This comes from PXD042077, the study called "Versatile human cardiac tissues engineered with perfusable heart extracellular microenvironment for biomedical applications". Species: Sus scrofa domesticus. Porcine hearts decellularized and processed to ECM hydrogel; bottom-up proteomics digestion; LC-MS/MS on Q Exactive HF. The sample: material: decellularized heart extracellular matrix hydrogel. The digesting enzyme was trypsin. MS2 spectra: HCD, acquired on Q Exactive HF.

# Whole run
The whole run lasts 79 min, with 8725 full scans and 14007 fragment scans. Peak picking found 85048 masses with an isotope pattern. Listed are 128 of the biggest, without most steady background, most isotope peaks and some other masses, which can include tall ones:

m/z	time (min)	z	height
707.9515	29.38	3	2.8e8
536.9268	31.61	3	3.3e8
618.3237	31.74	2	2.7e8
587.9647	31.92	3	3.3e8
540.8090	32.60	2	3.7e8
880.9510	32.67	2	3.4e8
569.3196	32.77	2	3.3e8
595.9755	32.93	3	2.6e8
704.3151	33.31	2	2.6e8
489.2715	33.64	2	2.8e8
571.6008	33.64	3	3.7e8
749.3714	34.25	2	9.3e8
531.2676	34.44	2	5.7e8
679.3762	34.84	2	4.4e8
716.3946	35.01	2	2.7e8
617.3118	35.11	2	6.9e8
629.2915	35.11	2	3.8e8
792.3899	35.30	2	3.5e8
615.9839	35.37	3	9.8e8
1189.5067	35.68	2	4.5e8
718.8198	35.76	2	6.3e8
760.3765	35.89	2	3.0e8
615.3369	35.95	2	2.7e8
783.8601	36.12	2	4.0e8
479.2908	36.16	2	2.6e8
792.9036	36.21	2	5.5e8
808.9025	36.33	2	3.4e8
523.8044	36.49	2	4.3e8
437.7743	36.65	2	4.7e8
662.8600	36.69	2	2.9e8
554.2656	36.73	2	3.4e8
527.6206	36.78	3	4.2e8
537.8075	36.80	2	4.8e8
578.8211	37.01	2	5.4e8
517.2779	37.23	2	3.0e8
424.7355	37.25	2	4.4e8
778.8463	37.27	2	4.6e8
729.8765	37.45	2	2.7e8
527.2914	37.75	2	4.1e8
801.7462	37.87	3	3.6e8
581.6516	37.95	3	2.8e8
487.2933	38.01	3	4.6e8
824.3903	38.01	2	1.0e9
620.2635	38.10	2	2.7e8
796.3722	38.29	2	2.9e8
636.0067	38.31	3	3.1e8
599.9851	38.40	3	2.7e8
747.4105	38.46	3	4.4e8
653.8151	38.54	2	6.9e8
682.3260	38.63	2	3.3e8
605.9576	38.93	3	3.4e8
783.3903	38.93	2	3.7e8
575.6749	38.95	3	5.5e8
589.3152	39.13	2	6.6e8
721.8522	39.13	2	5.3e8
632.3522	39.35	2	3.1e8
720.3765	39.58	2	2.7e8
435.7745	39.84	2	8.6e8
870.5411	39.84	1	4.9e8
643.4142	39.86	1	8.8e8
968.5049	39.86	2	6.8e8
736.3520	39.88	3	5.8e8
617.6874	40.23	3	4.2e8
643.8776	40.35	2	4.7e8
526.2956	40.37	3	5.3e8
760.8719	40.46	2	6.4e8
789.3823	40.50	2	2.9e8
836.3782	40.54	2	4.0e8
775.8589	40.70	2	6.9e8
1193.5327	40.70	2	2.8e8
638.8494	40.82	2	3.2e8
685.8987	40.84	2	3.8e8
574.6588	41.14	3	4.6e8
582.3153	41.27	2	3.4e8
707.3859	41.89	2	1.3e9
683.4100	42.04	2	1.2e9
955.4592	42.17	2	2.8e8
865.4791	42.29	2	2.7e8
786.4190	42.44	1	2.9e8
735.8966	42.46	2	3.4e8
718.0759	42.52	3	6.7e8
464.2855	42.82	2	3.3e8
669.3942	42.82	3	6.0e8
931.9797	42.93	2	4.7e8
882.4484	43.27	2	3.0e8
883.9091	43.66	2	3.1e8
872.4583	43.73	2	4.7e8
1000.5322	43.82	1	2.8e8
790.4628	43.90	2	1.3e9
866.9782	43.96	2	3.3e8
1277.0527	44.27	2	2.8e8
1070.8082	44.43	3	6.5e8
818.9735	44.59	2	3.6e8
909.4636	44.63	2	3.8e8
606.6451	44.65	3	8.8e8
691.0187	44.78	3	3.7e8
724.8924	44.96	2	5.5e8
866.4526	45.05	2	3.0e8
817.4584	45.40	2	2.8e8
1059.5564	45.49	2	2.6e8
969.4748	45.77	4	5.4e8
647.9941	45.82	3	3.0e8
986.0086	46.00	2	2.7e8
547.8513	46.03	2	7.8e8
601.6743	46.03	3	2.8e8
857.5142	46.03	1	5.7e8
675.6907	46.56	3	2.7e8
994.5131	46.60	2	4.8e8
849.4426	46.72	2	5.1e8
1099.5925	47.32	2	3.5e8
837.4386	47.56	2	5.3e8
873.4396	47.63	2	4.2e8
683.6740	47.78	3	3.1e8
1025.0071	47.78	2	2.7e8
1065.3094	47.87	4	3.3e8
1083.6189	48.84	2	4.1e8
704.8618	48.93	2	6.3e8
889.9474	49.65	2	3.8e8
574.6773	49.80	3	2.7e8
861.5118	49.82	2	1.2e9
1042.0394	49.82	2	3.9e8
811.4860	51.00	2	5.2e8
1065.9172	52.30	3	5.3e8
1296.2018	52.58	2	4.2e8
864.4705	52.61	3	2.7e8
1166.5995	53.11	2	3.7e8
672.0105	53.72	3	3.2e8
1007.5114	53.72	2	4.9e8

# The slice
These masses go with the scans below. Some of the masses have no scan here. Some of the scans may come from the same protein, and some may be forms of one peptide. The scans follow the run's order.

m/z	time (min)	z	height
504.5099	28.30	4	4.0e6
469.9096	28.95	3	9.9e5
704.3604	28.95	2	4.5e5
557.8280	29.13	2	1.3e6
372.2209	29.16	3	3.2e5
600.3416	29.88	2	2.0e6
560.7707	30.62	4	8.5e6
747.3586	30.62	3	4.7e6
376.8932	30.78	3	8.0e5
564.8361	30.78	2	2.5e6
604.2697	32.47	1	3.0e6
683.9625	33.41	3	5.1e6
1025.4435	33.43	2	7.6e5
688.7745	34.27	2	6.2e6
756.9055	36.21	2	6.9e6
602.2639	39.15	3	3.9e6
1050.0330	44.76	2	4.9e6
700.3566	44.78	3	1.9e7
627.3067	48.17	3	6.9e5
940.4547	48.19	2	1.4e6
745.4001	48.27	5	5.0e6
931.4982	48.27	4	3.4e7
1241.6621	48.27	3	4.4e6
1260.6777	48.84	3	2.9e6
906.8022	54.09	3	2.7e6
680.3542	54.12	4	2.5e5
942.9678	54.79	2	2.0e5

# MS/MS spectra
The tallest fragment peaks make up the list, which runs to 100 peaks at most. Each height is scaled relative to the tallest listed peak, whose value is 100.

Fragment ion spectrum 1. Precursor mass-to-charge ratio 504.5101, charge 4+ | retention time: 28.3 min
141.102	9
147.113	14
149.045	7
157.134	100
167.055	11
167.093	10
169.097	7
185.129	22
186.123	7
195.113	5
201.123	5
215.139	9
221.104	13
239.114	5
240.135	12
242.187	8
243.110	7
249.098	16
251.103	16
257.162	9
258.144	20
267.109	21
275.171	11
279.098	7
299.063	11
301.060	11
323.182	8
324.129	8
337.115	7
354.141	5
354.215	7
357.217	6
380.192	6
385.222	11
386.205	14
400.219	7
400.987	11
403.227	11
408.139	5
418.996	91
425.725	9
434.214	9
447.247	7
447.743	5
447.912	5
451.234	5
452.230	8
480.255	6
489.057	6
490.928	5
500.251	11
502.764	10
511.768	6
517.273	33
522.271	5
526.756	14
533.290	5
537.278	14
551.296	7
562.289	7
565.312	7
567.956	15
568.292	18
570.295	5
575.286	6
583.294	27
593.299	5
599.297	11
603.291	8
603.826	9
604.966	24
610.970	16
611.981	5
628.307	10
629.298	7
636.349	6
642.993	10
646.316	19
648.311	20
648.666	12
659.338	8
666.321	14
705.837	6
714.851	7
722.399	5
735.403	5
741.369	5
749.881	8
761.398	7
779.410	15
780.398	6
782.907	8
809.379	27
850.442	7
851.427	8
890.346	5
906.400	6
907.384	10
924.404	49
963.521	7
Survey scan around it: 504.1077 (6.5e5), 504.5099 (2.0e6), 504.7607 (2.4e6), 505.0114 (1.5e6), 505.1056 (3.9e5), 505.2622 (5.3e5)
Peak identities: -
Proposed sequence: unidentified

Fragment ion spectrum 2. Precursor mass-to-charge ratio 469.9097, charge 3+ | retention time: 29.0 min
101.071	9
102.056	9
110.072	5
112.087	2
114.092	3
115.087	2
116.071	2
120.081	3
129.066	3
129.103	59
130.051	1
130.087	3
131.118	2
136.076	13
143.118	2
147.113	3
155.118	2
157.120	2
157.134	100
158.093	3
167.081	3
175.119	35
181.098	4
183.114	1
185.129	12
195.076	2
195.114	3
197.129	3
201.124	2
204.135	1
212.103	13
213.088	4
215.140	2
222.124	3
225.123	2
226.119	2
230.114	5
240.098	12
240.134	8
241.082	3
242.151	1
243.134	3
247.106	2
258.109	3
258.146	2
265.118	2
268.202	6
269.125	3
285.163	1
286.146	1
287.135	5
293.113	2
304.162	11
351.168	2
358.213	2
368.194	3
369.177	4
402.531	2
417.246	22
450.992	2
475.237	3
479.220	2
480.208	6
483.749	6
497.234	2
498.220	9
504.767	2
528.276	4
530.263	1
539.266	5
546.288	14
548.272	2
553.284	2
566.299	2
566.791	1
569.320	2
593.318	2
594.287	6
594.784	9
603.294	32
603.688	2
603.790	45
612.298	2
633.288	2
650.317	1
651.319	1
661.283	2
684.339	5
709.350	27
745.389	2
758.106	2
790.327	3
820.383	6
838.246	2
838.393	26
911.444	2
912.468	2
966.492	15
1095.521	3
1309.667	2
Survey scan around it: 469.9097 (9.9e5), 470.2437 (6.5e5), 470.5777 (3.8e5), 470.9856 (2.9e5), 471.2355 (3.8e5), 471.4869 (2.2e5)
Peak identities: 175.119 [y1]; 304.162 [y2]; 417.246 [y3]; 546.288 [y4]; 709.350 [y5]; 838.393 [y6]; 966.492 [y7]; 483.749 [y7++]; 1095.521 [y8]; 548.272 [y8++]; 612.298 [y9++]; 185.129 [b2]; 158.093 [y1-NH3]; 287.135 [y2-NH3]; 528.276 [y4-H2O]; 820.383 [y6-H2O]; 475.237 [y7-NH3++]; 539.266 [y8-H2O++]; 603.294 [y9-H2O++]; 603.790 [y9-NH3++]; 157.134 [a2]; 215.140 [EI-CO internal]; 225.123 [EI-H2O internal]; 230.114 [QE-CO internal]; 240.098 [QE-H2O internal]; 240.134 [EK-H2O internal]; 242.151 [IQ internal]; 243.134 [EI internal]; 258.109 [QE internal]; 258.146 [EK internal]; 265.118 [EY-CO internal]; 293.113 [EY internal]; 101.071 [Q immonium]; 102.056 [E immonium]; 112.087 [R-NH3 immonium]; 136.076 [Y immonium]
Proposed sequence: AIQEKEYEIER
How sure: very strong, 99%
From: Desmoplakin (DSP, A0A8D1A3U5)

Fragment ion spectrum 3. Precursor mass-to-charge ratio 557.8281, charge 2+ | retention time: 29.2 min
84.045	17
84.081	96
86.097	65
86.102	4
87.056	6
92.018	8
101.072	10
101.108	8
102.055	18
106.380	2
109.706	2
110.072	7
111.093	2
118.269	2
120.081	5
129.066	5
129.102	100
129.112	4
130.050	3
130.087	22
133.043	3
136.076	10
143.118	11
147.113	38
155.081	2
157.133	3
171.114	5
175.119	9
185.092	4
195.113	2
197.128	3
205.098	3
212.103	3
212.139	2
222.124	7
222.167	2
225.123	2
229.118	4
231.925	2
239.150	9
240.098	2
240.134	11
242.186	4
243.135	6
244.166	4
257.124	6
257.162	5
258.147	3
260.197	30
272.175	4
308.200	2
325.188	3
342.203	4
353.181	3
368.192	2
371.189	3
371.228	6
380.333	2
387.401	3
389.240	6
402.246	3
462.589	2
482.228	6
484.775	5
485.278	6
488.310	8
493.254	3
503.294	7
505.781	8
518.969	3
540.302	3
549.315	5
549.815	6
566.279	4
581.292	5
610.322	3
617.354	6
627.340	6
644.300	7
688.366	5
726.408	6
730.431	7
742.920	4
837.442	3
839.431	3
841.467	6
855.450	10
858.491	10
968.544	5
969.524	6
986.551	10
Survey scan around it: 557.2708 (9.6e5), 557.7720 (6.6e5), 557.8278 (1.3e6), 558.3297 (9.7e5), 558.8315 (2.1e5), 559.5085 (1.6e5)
Peak identities: 147.113 [y1]; 260.197 [y2]; 389.240 [y3]; 488.310 [y4]; 617.354 [y5]; 730.431 [y6]; 858.491 [y7]; 986.551 [y8]; 257.162 [b2]; 627.340 [b5]; 726.408 [b6]; 855.450 [b7]; 968.544 [b8]; 484.775 [b8++]; 129.102 [y1-H2O]; 130.087 [y1-NH3]; 242.186 [y2-H2O]; 371.228 [y3-H2O]; 841.467 [y7-NH3]; 969.524 [y8-NH3]; 239.150 [b2-H2O]; 240.134 [b2-NH3]; 368.192 [b3-NH3]; 610.322 [b5-NH3]; 837.442 [b7-H2O]; 101.108 [a1]; 549.315 [prec-NH3++]; 342.203 [LEV internal]; 84.045 [E-H2O immonium]; 84.081 [K-NH3 immonium]; 86.097 [L/I immonium]; 101.072 [Q immonium]; 102.055 [E immonium]; 549.815 [prec-NH3++ iso1]
Proposed sequence: KQQLEVELK
How sure: very strong, 99%
From: Desmoplakin (DSP, A0A8D1A3U5)

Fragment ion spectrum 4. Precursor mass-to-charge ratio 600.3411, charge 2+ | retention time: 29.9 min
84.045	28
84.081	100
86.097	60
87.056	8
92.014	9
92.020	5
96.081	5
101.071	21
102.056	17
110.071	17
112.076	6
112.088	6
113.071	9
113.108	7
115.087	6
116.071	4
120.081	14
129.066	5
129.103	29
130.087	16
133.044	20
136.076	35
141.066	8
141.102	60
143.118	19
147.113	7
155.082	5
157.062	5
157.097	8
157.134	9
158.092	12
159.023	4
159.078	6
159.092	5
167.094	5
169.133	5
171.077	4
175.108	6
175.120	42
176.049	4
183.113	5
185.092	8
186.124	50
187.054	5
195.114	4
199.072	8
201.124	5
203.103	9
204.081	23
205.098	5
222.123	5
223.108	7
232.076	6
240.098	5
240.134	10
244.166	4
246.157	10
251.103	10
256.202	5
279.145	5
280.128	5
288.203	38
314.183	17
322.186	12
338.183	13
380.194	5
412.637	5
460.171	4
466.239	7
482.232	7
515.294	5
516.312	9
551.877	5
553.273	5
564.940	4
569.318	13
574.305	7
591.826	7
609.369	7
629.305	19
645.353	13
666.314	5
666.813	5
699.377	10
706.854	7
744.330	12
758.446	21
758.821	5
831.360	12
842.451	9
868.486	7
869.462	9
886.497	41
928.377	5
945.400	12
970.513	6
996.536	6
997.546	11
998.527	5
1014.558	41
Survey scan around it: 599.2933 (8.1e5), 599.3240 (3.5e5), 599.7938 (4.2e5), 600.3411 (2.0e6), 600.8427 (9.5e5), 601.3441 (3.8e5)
Peak identities: 175.120 [y1]; 288.203 [y2]; 516.312 [y4]; 645.353 [y5]; 758.446 [y6]; 886.497 [y7]; 1014.558 [y8]; 186.124 [b1]; 314.183 [b2]; 158.092 [y1-NH3]; 868.486 [y7-H2O]; 869.462 [y7-NH3]; 996.536 [y8-H2O]; 997.546 [y8-NH3]; 591.826 [prec-NH3++]; 84.045 [E-H2O immonium]; 84.081 [K-NH3 immonium]; 86.097 [L/I immonium]; 101.071 [Q immonium]; 102.056 [E immonium]; 112.088 [R-NH3 immonium]
Proposed sequence: [Carbamidomethyl]-KQQLEVELR
How sure: moderate, 65%
Close rivals: K[Carbamidomethyl]QQLEVELR (very weak, 20%)
Too few site-determining ions to place the modification firmly.
From: Desmoplakin (DSP, A0A8D1A3U5)

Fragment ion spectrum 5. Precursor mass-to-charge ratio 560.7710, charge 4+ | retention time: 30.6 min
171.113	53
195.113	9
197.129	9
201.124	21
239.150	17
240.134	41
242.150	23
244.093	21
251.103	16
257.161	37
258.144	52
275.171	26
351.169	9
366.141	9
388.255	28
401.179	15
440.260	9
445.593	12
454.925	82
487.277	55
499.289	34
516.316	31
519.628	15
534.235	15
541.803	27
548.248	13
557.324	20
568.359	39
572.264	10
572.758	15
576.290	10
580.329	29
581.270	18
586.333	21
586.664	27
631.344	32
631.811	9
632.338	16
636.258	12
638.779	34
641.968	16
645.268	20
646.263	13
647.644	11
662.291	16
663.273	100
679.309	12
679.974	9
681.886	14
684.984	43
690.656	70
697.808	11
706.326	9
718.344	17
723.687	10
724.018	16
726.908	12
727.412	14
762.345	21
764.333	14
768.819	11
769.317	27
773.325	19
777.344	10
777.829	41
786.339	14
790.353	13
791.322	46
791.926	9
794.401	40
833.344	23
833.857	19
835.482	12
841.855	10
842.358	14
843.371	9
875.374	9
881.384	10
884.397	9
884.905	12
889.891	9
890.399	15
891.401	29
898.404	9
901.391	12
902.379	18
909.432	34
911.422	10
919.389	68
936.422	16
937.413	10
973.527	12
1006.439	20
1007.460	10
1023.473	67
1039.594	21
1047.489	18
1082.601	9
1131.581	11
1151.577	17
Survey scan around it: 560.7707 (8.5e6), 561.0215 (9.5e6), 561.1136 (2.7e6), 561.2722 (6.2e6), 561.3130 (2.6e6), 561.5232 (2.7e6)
Peak identities: 275.171 [y2]; 388.255 [y3]; 516.316 [y4]; 631.344 [y5]; 794.401 [y6]; 909.432 [y7]; 1023.473 [y8]; 1151.577 [y9]; 576.290 [y9++]; 647.644 [y15+++]; 690.656 [y16+++]; 723.687 [y17+++]; 171.113 [b2]; 718.344 [b6]; 1047.489 [b17++]; 257.161 [y2-H2O]; 258.144 [y2-NH3]; 499.289 [y4-NH3]; 1006.439 [y8-NH3]; 631.811 [y10-NH3++]; 351.169 [b6-NH3++]; 401.179 [EDR internal]; 534.235 [DRFD internal]; 548.248 [EDRF internal]; 724.018 [y17+++ iso1]
Proposed sequence: AVEDRFDQQKNDYDQLQK
How sure: very strong, 99%
From: Desmoplakin (DSP, A0A8D1A3U5)

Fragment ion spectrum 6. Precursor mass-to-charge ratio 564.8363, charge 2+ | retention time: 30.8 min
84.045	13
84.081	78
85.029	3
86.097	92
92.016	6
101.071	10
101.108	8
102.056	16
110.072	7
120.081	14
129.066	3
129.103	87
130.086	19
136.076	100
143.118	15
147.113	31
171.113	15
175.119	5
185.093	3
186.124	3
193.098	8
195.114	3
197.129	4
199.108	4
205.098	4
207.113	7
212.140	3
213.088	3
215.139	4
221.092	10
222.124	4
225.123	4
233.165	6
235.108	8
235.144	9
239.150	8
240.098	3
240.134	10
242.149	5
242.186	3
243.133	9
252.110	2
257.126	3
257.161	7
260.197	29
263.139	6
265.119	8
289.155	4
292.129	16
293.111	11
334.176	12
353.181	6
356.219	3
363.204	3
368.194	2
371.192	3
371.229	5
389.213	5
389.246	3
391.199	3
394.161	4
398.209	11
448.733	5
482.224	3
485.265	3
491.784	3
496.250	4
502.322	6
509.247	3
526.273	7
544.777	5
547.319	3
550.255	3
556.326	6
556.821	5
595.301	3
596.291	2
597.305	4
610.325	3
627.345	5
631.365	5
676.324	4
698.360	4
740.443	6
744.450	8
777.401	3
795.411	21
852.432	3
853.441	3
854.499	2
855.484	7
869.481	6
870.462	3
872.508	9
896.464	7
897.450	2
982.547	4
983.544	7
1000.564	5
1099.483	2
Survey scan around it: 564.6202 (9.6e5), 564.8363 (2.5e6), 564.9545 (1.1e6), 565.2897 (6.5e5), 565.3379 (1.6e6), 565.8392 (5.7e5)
Peak identities: 147.113 [y1]; 260.197 [y2]; 502.322 [y4]; 631.365 [y5]; 744.450 [y6]; 872.508 [y7]; 1000.564 [y8]; 257.161 [b2]; 627.345 [b5]; 869.481 [b7]; 982.547 [b8]; 491.784 [b8++]; 129.103 [y1-H2O]; 130.086 [y1-NH3]; 242.186 [y2-H2O]; 371.229 [y3-H2O]; 854.499 [y7-H2O]; 855.484 [y7-NH3]; 983.544 [y8-NH3]; 239.150 [b2-H2O]; 240.134 [b2-NH3]; 368.194 [b3-NH3]; 610.325 [b5-NH3]; 101.108 [a1]; 556.326 [prec-NH3++]; 353.181 [QLE-H2O internal]; 356.219 [LEI internal]; 371.192 [QLE internal]; 84.045 [E-H2O immonium]; 84.081 [K-NH3 immonium]; 86.097 [L/I immonium]; 101.071 [Q immonium]; 102.056 [E immonium]
Proposed sequence: KQQLEIELK
How sure: very strong, 99%
From: a variant or close relative of Desmoplakin (DSP, A0A8D1A3U5)

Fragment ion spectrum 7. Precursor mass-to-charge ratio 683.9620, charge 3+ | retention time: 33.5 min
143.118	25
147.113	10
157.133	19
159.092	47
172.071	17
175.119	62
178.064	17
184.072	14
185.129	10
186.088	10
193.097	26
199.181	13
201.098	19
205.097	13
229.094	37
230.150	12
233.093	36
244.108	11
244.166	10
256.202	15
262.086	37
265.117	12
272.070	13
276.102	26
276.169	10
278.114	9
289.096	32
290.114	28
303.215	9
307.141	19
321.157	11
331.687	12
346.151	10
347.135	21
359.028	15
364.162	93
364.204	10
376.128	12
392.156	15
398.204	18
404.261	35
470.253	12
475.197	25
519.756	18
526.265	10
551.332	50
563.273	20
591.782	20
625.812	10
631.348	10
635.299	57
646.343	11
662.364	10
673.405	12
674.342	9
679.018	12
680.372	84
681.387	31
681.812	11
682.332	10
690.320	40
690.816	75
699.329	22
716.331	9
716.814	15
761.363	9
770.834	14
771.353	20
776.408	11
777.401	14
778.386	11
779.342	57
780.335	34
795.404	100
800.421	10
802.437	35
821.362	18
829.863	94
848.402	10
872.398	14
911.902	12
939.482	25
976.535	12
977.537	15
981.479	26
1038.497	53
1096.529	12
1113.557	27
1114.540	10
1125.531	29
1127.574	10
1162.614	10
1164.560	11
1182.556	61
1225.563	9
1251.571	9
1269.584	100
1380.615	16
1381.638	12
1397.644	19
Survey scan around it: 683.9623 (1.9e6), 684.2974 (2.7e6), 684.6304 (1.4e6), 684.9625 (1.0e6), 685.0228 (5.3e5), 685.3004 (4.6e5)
Peak identities: 175.119 [y1]; 303.215 [y2]; 404.261 [y3]; 551.332 [y4]; 276.169 [y4++]; 680.372 [y5]; 795.404 [y6]; 398.204 [y6++]; 981.479 [y7]; 1038.497 [y8]; 519.756 [y8++]; 1125.531 [y9]; 563.273 [y9++]; 1182.556 [y10]; 591.782 [y10++]; 1269.584 [y11]; 635.299 [y11++]; 1397.644 [y12]; 699.329 [y12++]; 779.342 [y13++]; 829.863 [y14++]; 172.071 [b3]; 229.094 [b4]; 392.156 [b5]; 662.364 [y5-H2O]; 331.687 [y5-H2O++]; 777.401 [y6-H2O]; 778.386 [y6-NH3]; 1164.560 [y10-H2O]; 1251.571 [y11-H2O]; 1380.615 [y12-NH3]; 690.320 [y12-H2O++]; 690.816 [y12-NH3++]; 770.834 [y13-NH3++]; 821.362 [y14-NH3++]; 475.197 [b6-H2O]; 201.098 [a4]; 364.162 [a5]; 230.150 [TK internal]; 244.108 [GW internal]; 262.086 [TC[Carbamidomethyl] internal]; 265.117 [YT internal]; 278.114 [GGY internal]; 289.096 [C[Carbamidomethyl]Q internal]; 376.128 [C[Carbamidomethyl]QS internal]; 159.092 [W immonium]
Proposed sequence: GGGGYTC[Carbamidomethyl]QSGSGWDEFTKR
How sure: very strong, 99%
From: Desmoplakin (DSP, A0A8D1A3U5)

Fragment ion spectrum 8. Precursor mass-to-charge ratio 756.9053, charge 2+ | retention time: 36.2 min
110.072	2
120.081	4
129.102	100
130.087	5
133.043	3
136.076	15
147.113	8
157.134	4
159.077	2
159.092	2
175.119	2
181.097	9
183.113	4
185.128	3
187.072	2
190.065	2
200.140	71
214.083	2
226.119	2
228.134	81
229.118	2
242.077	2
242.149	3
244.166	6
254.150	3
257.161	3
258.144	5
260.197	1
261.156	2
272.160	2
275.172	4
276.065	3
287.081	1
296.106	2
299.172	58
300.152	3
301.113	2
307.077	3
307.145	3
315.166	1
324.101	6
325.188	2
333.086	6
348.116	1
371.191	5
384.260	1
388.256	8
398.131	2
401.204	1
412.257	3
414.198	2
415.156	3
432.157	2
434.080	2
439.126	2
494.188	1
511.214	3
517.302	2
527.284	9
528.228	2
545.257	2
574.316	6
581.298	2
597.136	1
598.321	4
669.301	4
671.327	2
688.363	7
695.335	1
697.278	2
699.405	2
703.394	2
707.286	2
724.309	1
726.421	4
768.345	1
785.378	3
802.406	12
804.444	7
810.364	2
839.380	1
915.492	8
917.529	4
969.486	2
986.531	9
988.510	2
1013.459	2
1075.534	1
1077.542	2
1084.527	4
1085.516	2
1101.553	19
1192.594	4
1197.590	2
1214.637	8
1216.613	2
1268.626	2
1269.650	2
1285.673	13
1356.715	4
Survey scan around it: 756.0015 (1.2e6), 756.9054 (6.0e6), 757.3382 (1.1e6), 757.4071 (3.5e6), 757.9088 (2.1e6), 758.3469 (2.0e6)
Peak identities: 147.113 [y1]; 275.172 [y2]; 388.256 [y3]; 517.302 [y4]; 574.316 [y5]; 688.363 [y6]; 802.406 [y7]; 915.492 [y8]; 986.531 [y9]; 1101.553 [y10]; 1214.637 [y11]; 1285.673 [y12]; 1356.715 [y13]; 228.134 [b2]; 299.172 [b3]; 412.257 [b4]; 527.284 [b5]; 598.321 [b6]; 130.087 [y1-NH3]; 257.161 [y2-H2O]; 258.144 [y2-NH3]; 785.378 [y7-NH3]; 1084.527 [y10-NH3]; 129.102 [a1]; 200.140 [a2]; 384.260 [a4]; 157.134 [AI-CO internal]; 159.077 [DA-CO internal]; 185.128 [AI internal]; 187.072 [DA internal]; 229.118 [ID internal]; 242.149 [LQ internal]; 301.113 [NGE internal]; 371.191 [ELQ internal]; 414.198 [DALN internal]; 415.156 [NNGE internal]
Proposed sequence: [Carbamidomethyl]-VAAIDALNNGELQK
How sure: strong, 85%
From: Suppression of tumorigenicity 13 (Colon carcinoma) (Hsp70 interacting protein) (ST13, A0A0B8RVG5)

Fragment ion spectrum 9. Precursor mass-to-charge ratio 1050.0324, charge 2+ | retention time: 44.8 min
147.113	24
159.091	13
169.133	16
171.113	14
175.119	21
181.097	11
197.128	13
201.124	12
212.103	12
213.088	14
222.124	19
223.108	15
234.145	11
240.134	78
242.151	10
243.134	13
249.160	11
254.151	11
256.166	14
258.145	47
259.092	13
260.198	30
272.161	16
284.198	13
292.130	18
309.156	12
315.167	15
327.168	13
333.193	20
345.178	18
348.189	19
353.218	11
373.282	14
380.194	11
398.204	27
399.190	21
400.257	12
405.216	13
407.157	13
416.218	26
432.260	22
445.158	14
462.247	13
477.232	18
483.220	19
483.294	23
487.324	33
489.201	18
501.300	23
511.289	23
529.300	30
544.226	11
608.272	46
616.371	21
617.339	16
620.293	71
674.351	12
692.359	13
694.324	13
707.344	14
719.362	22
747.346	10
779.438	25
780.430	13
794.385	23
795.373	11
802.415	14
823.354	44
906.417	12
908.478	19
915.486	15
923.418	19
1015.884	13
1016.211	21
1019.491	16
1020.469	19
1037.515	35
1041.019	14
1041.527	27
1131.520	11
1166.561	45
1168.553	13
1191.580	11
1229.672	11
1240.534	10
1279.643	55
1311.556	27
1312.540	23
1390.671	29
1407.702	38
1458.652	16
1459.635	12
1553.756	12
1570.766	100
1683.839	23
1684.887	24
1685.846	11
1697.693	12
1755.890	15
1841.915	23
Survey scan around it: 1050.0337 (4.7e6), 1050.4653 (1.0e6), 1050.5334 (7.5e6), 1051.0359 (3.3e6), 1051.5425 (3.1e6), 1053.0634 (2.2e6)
Peak identities: 147.113 [y1]; 260.198 [y2]; 373.282 [y3]; 487.324 [y4]; 616.371 [y5]; 779.438 [y6]; 908.478 [y7]; 1037.515 [y8]; 1166.561 [y9]; 1279.643 [y10]; 1407.702 [y11]; 1570.766 [y12]; 1683.839 [y13]; 1841.915 [y15]; 258.145 [b2]; 345.178 [b3]; 416.218 [b4]; 529.300 [b5]; 692.359 [b6]; 1191.580 [b10]; 1390.671 [y11-NH3]; 1553.756 [y12-NH3]; 240.134 [b2-H2O]; 327.168 [b3-H2O]; 398.204 [b4-H2O]; 399.190 [b4-NH3]; 511.289 [b5-H2O]; 674.351 [b6-H2O]; 802.415 [b7-H2O]; 915.486 [b8-H2O]; 501.300 [a5]; 1041.019 [prec-H2O++]; 1041.527 [prec-NH3++]; 242.151 [QL internal]; 243.134 [LE internal]; 254.151 [SAI-H2O internal]; 259.092 [EE internal]; 272.161 [SAI internal]; 292.130 [YQ internal]; 400.257 [KSAI internal]; 405.216 [IYQ internal]; 407.157 [YEN internal]
Proposed sequence: EKSAIYQLEEEYENLLK
How sure: very strong, 99%
From: Desmoplakin (DSP, A0A8D1A3U5)

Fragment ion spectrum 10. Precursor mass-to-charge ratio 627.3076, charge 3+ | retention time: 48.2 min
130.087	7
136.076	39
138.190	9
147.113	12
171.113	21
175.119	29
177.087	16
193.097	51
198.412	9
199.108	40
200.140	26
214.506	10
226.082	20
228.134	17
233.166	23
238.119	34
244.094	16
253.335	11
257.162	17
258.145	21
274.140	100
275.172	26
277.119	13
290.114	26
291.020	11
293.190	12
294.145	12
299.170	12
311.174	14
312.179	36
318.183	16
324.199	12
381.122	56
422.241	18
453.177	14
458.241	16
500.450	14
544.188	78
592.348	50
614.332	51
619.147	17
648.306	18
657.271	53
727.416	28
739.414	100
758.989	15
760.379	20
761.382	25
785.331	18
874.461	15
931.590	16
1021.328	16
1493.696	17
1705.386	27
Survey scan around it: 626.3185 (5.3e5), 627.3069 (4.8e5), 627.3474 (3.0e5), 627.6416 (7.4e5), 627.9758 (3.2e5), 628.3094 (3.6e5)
Peak identities: 147.113 [y1]; 275.172 [y2]; 422.241 [y3]; 592.348 [y5]; 739.414 [y6]; 381.122 [b2]; 544.188 [b3]; 657.271 [b4]; 785.331 [b5]; 130.087 [y1-NH3]; 257.162 [y2-H2O]; 258.145 [y2-NH3]; 193.097 [a1]; 318.183 [IFG internal]; 136.076 [Y immonium]
Proposed sequence: [Carbamidomethyl]-YC[Carbamidomethyl]YLQNEIFGLFQK
How sure: strong, 90%
From: Desmoplakin (DSP, A0A8D1A3U5)

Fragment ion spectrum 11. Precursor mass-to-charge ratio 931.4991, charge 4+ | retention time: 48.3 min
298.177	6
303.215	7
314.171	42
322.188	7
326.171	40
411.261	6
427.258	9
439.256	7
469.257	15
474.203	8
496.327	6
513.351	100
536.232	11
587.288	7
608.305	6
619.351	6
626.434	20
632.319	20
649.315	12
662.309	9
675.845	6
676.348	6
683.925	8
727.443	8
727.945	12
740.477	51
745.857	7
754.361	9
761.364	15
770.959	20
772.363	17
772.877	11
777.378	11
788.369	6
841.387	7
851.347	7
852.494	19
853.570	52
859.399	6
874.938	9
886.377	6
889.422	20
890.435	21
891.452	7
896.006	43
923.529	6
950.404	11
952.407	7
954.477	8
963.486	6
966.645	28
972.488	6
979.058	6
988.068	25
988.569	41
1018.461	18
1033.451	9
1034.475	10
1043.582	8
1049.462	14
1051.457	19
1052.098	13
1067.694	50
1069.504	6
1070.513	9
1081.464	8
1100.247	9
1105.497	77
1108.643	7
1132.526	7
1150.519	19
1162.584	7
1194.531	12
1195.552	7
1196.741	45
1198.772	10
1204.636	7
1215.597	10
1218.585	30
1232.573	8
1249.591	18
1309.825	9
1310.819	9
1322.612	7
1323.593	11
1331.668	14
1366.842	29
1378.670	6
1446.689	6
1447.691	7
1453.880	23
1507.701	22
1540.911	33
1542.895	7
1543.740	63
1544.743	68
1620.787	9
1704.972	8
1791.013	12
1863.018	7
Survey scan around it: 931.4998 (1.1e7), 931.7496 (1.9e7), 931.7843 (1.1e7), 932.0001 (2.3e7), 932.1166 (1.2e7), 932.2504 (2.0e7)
Peak identities: 303.215 [y2]; 513.351 [y4]; 626.434 [y5]; 740.477 [y6]; 853.570 [y7]; 966.645 [y8]; 1067.694 [y9]; 1196.741 [y10]; 1309.825 [y11]; 1366.842 [y12]; 683.925 [y12++]; 1453.880 [y13]; 727.443 [y13++]; 1540.911 [y14]; 770.959 [y14++]; 852.494 [y15++]; 1791.013 [y16]; 896.006 [y16++]; 988.068 [y18++]; 1052.098 [y19++]; 1108.643 [y20++]; 314.171 [b3]; 427.258 [b4]; 587.288 [b5]; 772.363 [b7]; 859.399 [b8]; 972.488 [b9]; 1215.597 [b11]; 608.305 [b11++]; 1378.670 [b12]; 1507.701 [b13]; 754.361 [b13++]; 1620.787 [b14]; 874.938 [b15++]; 496.327 [y4-NH3]; 979.058 [y18-H2O++]; 1043.582 [y19-NH3++]; 841.387 [b8-H2O]; 954.477 [b9-H2O]; 745.857 [b13-NH3++]; 474.203 [AELC[Carbamidomethyl] internal]; 727.945 [y13++ iso1]; 988.569 [y18++ iso1]; 1310.819 [y11 iso1]
Proposed sequence: IAELC[Carbamidomethyl]ANSIKDYELQLASYSSGLETLLNIPIKR
How sure: very strong, 99%
From: Desmoplakin (DSP, A0A8D1A3U5)
Probable co-eluting peptide: VTPNC[Carbamidomethyl]GSTSFVVPDLISEQEYFFR, 3+, precursor 931.45. Ions: 298.177 [b3]; 322.188 [y2]; 469.257 [y3]; 632.319 [y4]; 761.364 [y5]; 889.422 [y6]; 1018.461 [y7]; 1051.457 [b10]; 1105.497 [y8]; 1150.519 [b11]; 1218.585 [y9]; 1249.591 [b12]; 1331.668 [y10]; 1446.689 [y11]; 1543.740 [y12]

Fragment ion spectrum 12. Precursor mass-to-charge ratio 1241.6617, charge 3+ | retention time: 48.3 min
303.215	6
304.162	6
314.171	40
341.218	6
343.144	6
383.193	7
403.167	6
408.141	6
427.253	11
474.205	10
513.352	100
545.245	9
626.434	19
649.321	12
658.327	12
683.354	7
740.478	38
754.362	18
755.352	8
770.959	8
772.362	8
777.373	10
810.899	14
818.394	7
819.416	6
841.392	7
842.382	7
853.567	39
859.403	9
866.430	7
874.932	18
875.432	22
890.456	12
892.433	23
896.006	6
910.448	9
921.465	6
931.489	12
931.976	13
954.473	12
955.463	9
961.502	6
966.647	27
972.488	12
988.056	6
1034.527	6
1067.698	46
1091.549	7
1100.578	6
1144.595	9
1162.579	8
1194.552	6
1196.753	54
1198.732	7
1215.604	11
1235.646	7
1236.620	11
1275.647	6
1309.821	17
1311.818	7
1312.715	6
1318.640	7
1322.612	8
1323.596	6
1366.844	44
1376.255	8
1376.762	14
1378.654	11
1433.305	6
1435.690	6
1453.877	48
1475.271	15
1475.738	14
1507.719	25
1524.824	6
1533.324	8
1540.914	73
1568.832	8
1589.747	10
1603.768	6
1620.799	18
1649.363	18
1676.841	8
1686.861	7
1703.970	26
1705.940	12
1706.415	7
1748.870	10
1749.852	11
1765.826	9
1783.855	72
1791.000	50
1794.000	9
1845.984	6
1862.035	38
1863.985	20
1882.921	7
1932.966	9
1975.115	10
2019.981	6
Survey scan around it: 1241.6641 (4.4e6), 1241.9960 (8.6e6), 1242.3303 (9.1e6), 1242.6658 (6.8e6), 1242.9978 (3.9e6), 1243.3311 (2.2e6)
The same neutral mass as scan 11, at another charge and at about the same time. The peaks in common include scan 11's y11, y12, y13, y14, y14++, y16, y16++ and y18++.
Peak identities: 303.215 [y2]; 513.352 [y4]; 626.434 [y5]; 740.478 [y6]; 853.567 [y7]; 966.647 [y8]; 1067.698 [y9]; 1196.753 [y10]; 1309.821 [y11]; 1366.844 [y12]; 1453.877 [y13]; 1540.914 [y14]; 770.959 [y14++]; 1703.970 [y15]; 1791.000 [y16]; 896.006 [y16++]; 1862.035 [y17]; 1975.115 [y18]; 988.056 [y18++]; 1376.255 [y24++]; 1533.324 [y27++]; 1568.832 [y28++]; 314.171 [b3]; 427.253 [b4]; 658.327 [b6]; 772.362 [b7]; 859.403 [b8]; 972.488 [b9]; 1100.578 [b10]; 1215.604 [b11]; 1378.654 [b12]; 1507.719 [b13]; 754.362 [b13++]; 1620.799 [b14]; 810.899 [b14++]; 1748.870 [b15]; 874.932 [b15++]; 931.489 [b16++]; 1932.966 [b17]; 2019.981 [b18]; 1435.690 [b26++]; 1524.824 [y27-NH3++]; 755.352 [b7-NH3]; 841.392 [b8-H2O]; 842.382 [b8-NH3]; 954.473 [b9-H2O]; 955.463 [b9-NH3]; 1603.768 [b14-NH3]; 866.430 [b15-NH3++]; 1235.646 [prec-H2O+++]; 341.218 [LLN internal]; 403.167 [ELC[Carbamidomethyl] internal]; 408.141 [DYE internal]; 474.205 [AELC[Carbamidomethyl] internal]; 875.432 [b15++ iso1]; 1376.762 [y24++ iso1]
Proposed sequence: IAELC[Carbamidomethyl]ANSIKDYELQLASYSSGLETLLNIPIKR
How sure: very strong, 99%
From: Desmoplakin (DSP, A0A8D1A3U5)

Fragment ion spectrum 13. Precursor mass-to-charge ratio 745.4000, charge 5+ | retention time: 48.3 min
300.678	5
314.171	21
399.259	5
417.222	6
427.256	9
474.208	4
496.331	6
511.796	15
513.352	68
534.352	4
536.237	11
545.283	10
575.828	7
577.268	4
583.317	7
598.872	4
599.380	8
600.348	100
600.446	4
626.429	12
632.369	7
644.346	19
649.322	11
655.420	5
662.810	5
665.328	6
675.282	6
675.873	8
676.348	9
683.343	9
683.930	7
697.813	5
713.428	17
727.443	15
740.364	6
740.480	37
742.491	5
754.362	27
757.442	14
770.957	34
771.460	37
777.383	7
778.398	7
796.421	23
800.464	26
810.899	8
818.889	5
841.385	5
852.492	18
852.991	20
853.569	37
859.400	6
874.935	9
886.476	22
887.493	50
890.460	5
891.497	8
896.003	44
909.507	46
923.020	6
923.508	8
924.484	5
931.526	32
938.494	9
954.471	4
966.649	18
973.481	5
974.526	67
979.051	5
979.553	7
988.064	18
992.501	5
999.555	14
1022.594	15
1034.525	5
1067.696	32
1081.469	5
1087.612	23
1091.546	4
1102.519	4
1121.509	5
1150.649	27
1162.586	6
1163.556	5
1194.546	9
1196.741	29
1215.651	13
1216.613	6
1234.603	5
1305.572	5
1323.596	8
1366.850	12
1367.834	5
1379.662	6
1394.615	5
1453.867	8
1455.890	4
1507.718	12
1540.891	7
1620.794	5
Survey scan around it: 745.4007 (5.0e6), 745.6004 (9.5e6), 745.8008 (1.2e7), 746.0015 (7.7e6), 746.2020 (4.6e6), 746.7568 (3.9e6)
Same neutral mass as scan 12, in a different charge state and at about the same time. Recurring here: scan 12's y9, y10, y12, y13, y14, y14++, y16++ and y18++.
Peak identities: 513.352 [y4]; 626.429 [y5]; 740.480 [y6]; 853.569 [y7]; 966.649 [y8]; 1067.696 [y9]; 534.352 [y9++]; 1196.741 [y10]; 598.872 [y10++]; 655.420 [y11++]; 1366.850 [y12]; 683.930 [y12++]; 1453.867 [y13]; 727.443 [y13++]; 1540.891 [y14]; 770.957 [y14++]; 852.492 [y15++]; 896.003 [y16++]; 931.526 [y17++]; 988.064 [y18++]; 314.171 [b3]; 427.256 [b4]; 859.400 [b8]; 1507.718 [b13]; 754.362 [b13++]; 1620.794 [b14]; 810.899 [b14++]; 874.935 [b15++]; 496.331 [y4-NH3]; 887.493 [y16-NH3++]; 923.020 [y17-NH3++]; 979.051 [y18-H2O++]; 979.553 [y18-NH3++]; 841.385 [b8-H2O]; 954.471 [b9-H2O]; 399.259 [a4]; 536.237 [KDYE internal]; 771.460 [y14++ iso1]; 852.991 [y15++ iso1]
Proposed sequence: IAELC[Carbamidomethyl]ANSIKDYELQLASYSSGLETLLNIPIKR
How sure: very strong, 99%
From: Desmoplakin (DSP, A0A8D1A3U5)

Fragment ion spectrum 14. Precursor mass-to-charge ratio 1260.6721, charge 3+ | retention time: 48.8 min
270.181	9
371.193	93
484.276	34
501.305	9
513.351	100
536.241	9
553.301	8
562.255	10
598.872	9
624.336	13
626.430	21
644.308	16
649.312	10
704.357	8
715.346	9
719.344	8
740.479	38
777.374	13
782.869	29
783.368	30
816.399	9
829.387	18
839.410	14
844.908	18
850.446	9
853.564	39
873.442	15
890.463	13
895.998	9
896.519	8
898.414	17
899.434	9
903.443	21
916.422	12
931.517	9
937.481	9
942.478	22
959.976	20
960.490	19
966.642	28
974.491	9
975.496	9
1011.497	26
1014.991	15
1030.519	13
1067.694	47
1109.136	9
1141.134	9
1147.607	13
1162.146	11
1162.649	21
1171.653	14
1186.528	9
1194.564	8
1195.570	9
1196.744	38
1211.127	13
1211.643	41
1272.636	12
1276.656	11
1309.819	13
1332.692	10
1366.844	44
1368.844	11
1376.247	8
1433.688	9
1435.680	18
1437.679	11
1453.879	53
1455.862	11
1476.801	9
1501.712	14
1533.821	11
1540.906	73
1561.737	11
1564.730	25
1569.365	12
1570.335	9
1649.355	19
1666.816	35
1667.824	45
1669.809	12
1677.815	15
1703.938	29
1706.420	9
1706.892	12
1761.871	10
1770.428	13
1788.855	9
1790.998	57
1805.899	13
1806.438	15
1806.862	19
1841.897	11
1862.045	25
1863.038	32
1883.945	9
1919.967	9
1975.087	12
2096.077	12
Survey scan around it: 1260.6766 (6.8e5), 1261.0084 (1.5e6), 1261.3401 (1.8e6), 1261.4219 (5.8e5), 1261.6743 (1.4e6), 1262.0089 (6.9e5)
Peak identities: 513.351 [y4]; 626.430 [y5]; 740.479 [y6]; 853.564 [y7]; 966.642 [y8]; 1067.694 [y9]; 1196.744 [y10]; 598.872 [y10++]; 1309.819 [y11]; 1366.844 [y12]; 1453.879 [y13]; 1540.906 [y14]; 1790.998 [y16]; 895.998 [y16++]; 1862.045 [y17]; 931.517 [y17++]; 1376.247 [y24++]; 371.193 [b3]; 484.276 [b4]; 644.308 [b5]; 715.346 [b6]; 829.387 [b7]; 916.422 [b8]; 1272.636 [b11]; 1435.680 [b12]; 1564.730 [b13]; 782.869 [b13++]; 1677.815 [b14]; 839.410 [b14++]; 1805.899 [b15]; 903.443 [b15++]; 959.976 [b16++]; 898.414 [b8-H2O]; 1011.497 [b9-H2O]; 1788.855 [b15-NH3]; 1030.519 [b18-NH3++]; 783.368 [b13++ iso1]; 1863.038 [y17 iso1]
Proposed sequence: [Carbamidomethyl]-IAELC[Carbamidomethyl]ANSIKDYELQLASYSSGLETLLNIPIKR
How sure: very weak, 35%
Close rivals: IAE[Carbamidomethyl]LC[Carbamidomethyl]ANSIKDYELQLASYSSGLETLLNIPIKR (very weak, 15%)
Too few site-determining ions to place the modification firmly.
From: Desmoplakin (DSP, A0A8D1A3U5), if the peptide is right

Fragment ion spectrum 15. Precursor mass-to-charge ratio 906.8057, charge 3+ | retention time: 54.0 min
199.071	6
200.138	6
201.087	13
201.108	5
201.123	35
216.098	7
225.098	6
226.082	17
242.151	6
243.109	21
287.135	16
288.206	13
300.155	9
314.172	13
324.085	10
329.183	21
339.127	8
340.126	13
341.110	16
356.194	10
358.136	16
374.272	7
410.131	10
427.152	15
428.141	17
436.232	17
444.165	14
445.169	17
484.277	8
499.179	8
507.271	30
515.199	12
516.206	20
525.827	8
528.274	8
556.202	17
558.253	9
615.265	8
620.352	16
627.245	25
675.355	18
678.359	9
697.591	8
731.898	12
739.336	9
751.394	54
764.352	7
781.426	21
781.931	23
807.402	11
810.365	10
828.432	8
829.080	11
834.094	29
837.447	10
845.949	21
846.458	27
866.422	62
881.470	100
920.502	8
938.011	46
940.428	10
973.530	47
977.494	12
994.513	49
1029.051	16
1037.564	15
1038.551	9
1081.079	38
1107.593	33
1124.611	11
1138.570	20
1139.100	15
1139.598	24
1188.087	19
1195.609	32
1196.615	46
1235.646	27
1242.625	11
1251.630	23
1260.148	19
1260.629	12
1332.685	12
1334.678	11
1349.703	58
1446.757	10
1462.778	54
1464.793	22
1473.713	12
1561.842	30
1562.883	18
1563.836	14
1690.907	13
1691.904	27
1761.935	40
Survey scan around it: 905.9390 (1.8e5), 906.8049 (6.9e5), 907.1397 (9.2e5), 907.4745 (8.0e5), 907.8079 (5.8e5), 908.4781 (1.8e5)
Peak identities: 436.232 [y3]; 507.271 [y4]; 620.352 [y5]; 751.394 [y6]; 866.422 [y7]; 994.513 [y8]; 1107.593 [y9]; 1235.646 [y10]; 1349.703 [y11]; 675.355 [y11++]; 1462.778 [y12]; 731.898 [y12++]; 1561.842 [y13]; 781.426 [y13++]; 1690.907 [y14]; 845.949 [y14++]; 1761.935 [y15]; 881.470 [y15++]; 938.011 [y16++]; 973.530 [y17++]; 1037.564 [y18++]; 1081.079 [y19++]; 1195.609 [y21++]; 201.123 [b2]; 329.183 [b3]; 558.253 [b5]; 977.494 [y8-NH3]; 1332.685 [y11-NH3]; 837.447 [y14-NH3++]; 1029.051 [y18-NH3++]; 940.428 [b9-NH3]; 201.087 [AE internal]; 216.098 [SQ internal]; 242.151 [IQ internal]; 243.109 [QN internal]; 287.135 [SQA internal]; 300.155 [AEV internal]; 314.172 [IAE internal]; 356.194 [IQN internal]; 358.136 [QND internal]; 445.169 [QNDS internal]; 781.931 [y13++ iso1]; 846.458 [y14++ iso1]
Proposed sequence: SIQNDSQAIAEVLNQLKDMLANFR
How sure: very strong, 99%
From: Desmoplakin (DSP, A0A8D1A3U5)

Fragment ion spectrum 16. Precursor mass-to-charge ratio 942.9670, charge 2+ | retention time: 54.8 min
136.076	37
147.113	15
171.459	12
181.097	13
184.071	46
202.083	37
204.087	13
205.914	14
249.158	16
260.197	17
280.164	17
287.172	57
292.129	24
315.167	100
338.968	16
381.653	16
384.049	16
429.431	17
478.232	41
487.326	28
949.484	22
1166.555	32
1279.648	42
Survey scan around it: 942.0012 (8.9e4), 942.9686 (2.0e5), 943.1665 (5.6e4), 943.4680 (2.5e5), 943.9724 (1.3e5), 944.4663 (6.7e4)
Against scan 9, the neutral mass is about 214.13 Da lighter. Recurring here: that scan's y1, y2, y4, y9 and y10. Shifted by that mass: scan 9's b4 to 202.083 (b2 here), b5 to 315.167 (b3 here), b6 to 478.232 (b4 here).
Peak identities: 147.113 [y1]; 260.197 [y2]; 487.326 [y4]; 1166.555 [y9]; 1279.648 [y10]; 202.083 [b2]; 315.167 [b3]; 478.232 [b4]; 184.071 [b2-H2O]; 287.172 [a3]; 292.129 [YQ internal]; 136.076 [Y immonium]
Proposed sequence: [Carbamyl]-SAIYQLEEEYENLLK
How sure: strong, 90%
From: Desmoplakin (DSP, A0A8D1A3U5)

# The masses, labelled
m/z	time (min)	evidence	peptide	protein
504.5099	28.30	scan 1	unknown	-
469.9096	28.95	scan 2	AIQEKEYEIER	DSP
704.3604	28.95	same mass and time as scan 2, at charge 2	AIQEKEYEIER	DSP
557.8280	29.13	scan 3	KQQLEVELK	DSP
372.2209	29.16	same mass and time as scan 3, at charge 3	KQQLEVELK	DSP
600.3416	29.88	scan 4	[Carbamidomethyl]-KQQLEVELR (site uncertain)	DSP
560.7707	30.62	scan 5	AVEDRFDQQKNDYDQLQK	DSP
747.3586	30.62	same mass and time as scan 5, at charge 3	AVEDRFDQQKNDYDQLQK	DSP
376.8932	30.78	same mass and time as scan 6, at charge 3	KQQLEIELK	a variant or close relative of DSP
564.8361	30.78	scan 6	KQQLEIELK	a variant or close relative of DSP
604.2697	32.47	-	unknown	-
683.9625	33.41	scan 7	GGGGYTC[Carbamidomethyl]QSGSGWDEFTKR	DSP
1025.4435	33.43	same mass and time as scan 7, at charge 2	GGGGYTC[Carbamidomethyl]QSGSGWDEFTKR	DSP
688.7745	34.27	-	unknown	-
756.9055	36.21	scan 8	[Carbamidomethyl]-VAAIDALNNGELQK	ST13
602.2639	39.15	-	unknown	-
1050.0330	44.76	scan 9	EKSAIYQLEEEYENLLK	DSP
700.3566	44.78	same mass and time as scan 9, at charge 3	EKSAIYQLEEEYENLLK	DSP
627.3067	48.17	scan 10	[Carbamidomethyl]-YC[Carbamidomethyl]YLQNEIFGLFQK	DSP
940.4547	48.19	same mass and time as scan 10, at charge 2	[Carbamidomethyl]-YC[Carbamidomethyl]YLQNEIFGLFQK	DSP
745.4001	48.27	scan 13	IAELC[Carbamidomethyl]ANSIKDYELQLASYSSGLETLLNIPIKR	DSP
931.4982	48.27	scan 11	IAELC[Carbamidomethyl]ANSIKDYELQLASYSSGLETLLNIPIKR	DSP
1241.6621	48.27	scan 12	IAELC[Carbamidomethyl]ANSIKDYELQLASYSSGLETLLNIPIKR	DSP
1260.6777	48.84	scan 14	[Carbamidomethyl]-IAELC[Carbamidomethyl]ANSIKDYELQLASYSSGLETLLNIPIKR (only a guess)	DSP, if the peptide is right
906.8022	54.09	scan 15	SIQNDSQAIAEVLNQLKDMLANFR	DSP
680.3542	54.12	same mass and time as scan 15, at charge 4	SIQNDSQAIAEVLNQLKDMLANFR	DSP
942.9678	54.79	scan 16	[Carbamyl]-SAIYQLEEEYENLLK	DSP

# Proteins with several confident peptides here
- Scans 2, 3, 4, 5, 6, 7, 9, 10, 11, 12, 13, 15 and 16: 11 peptides of Desmoplakin (DSP, A0A8D1A3U5) or of its close relatives. Scan 14 may belong here too.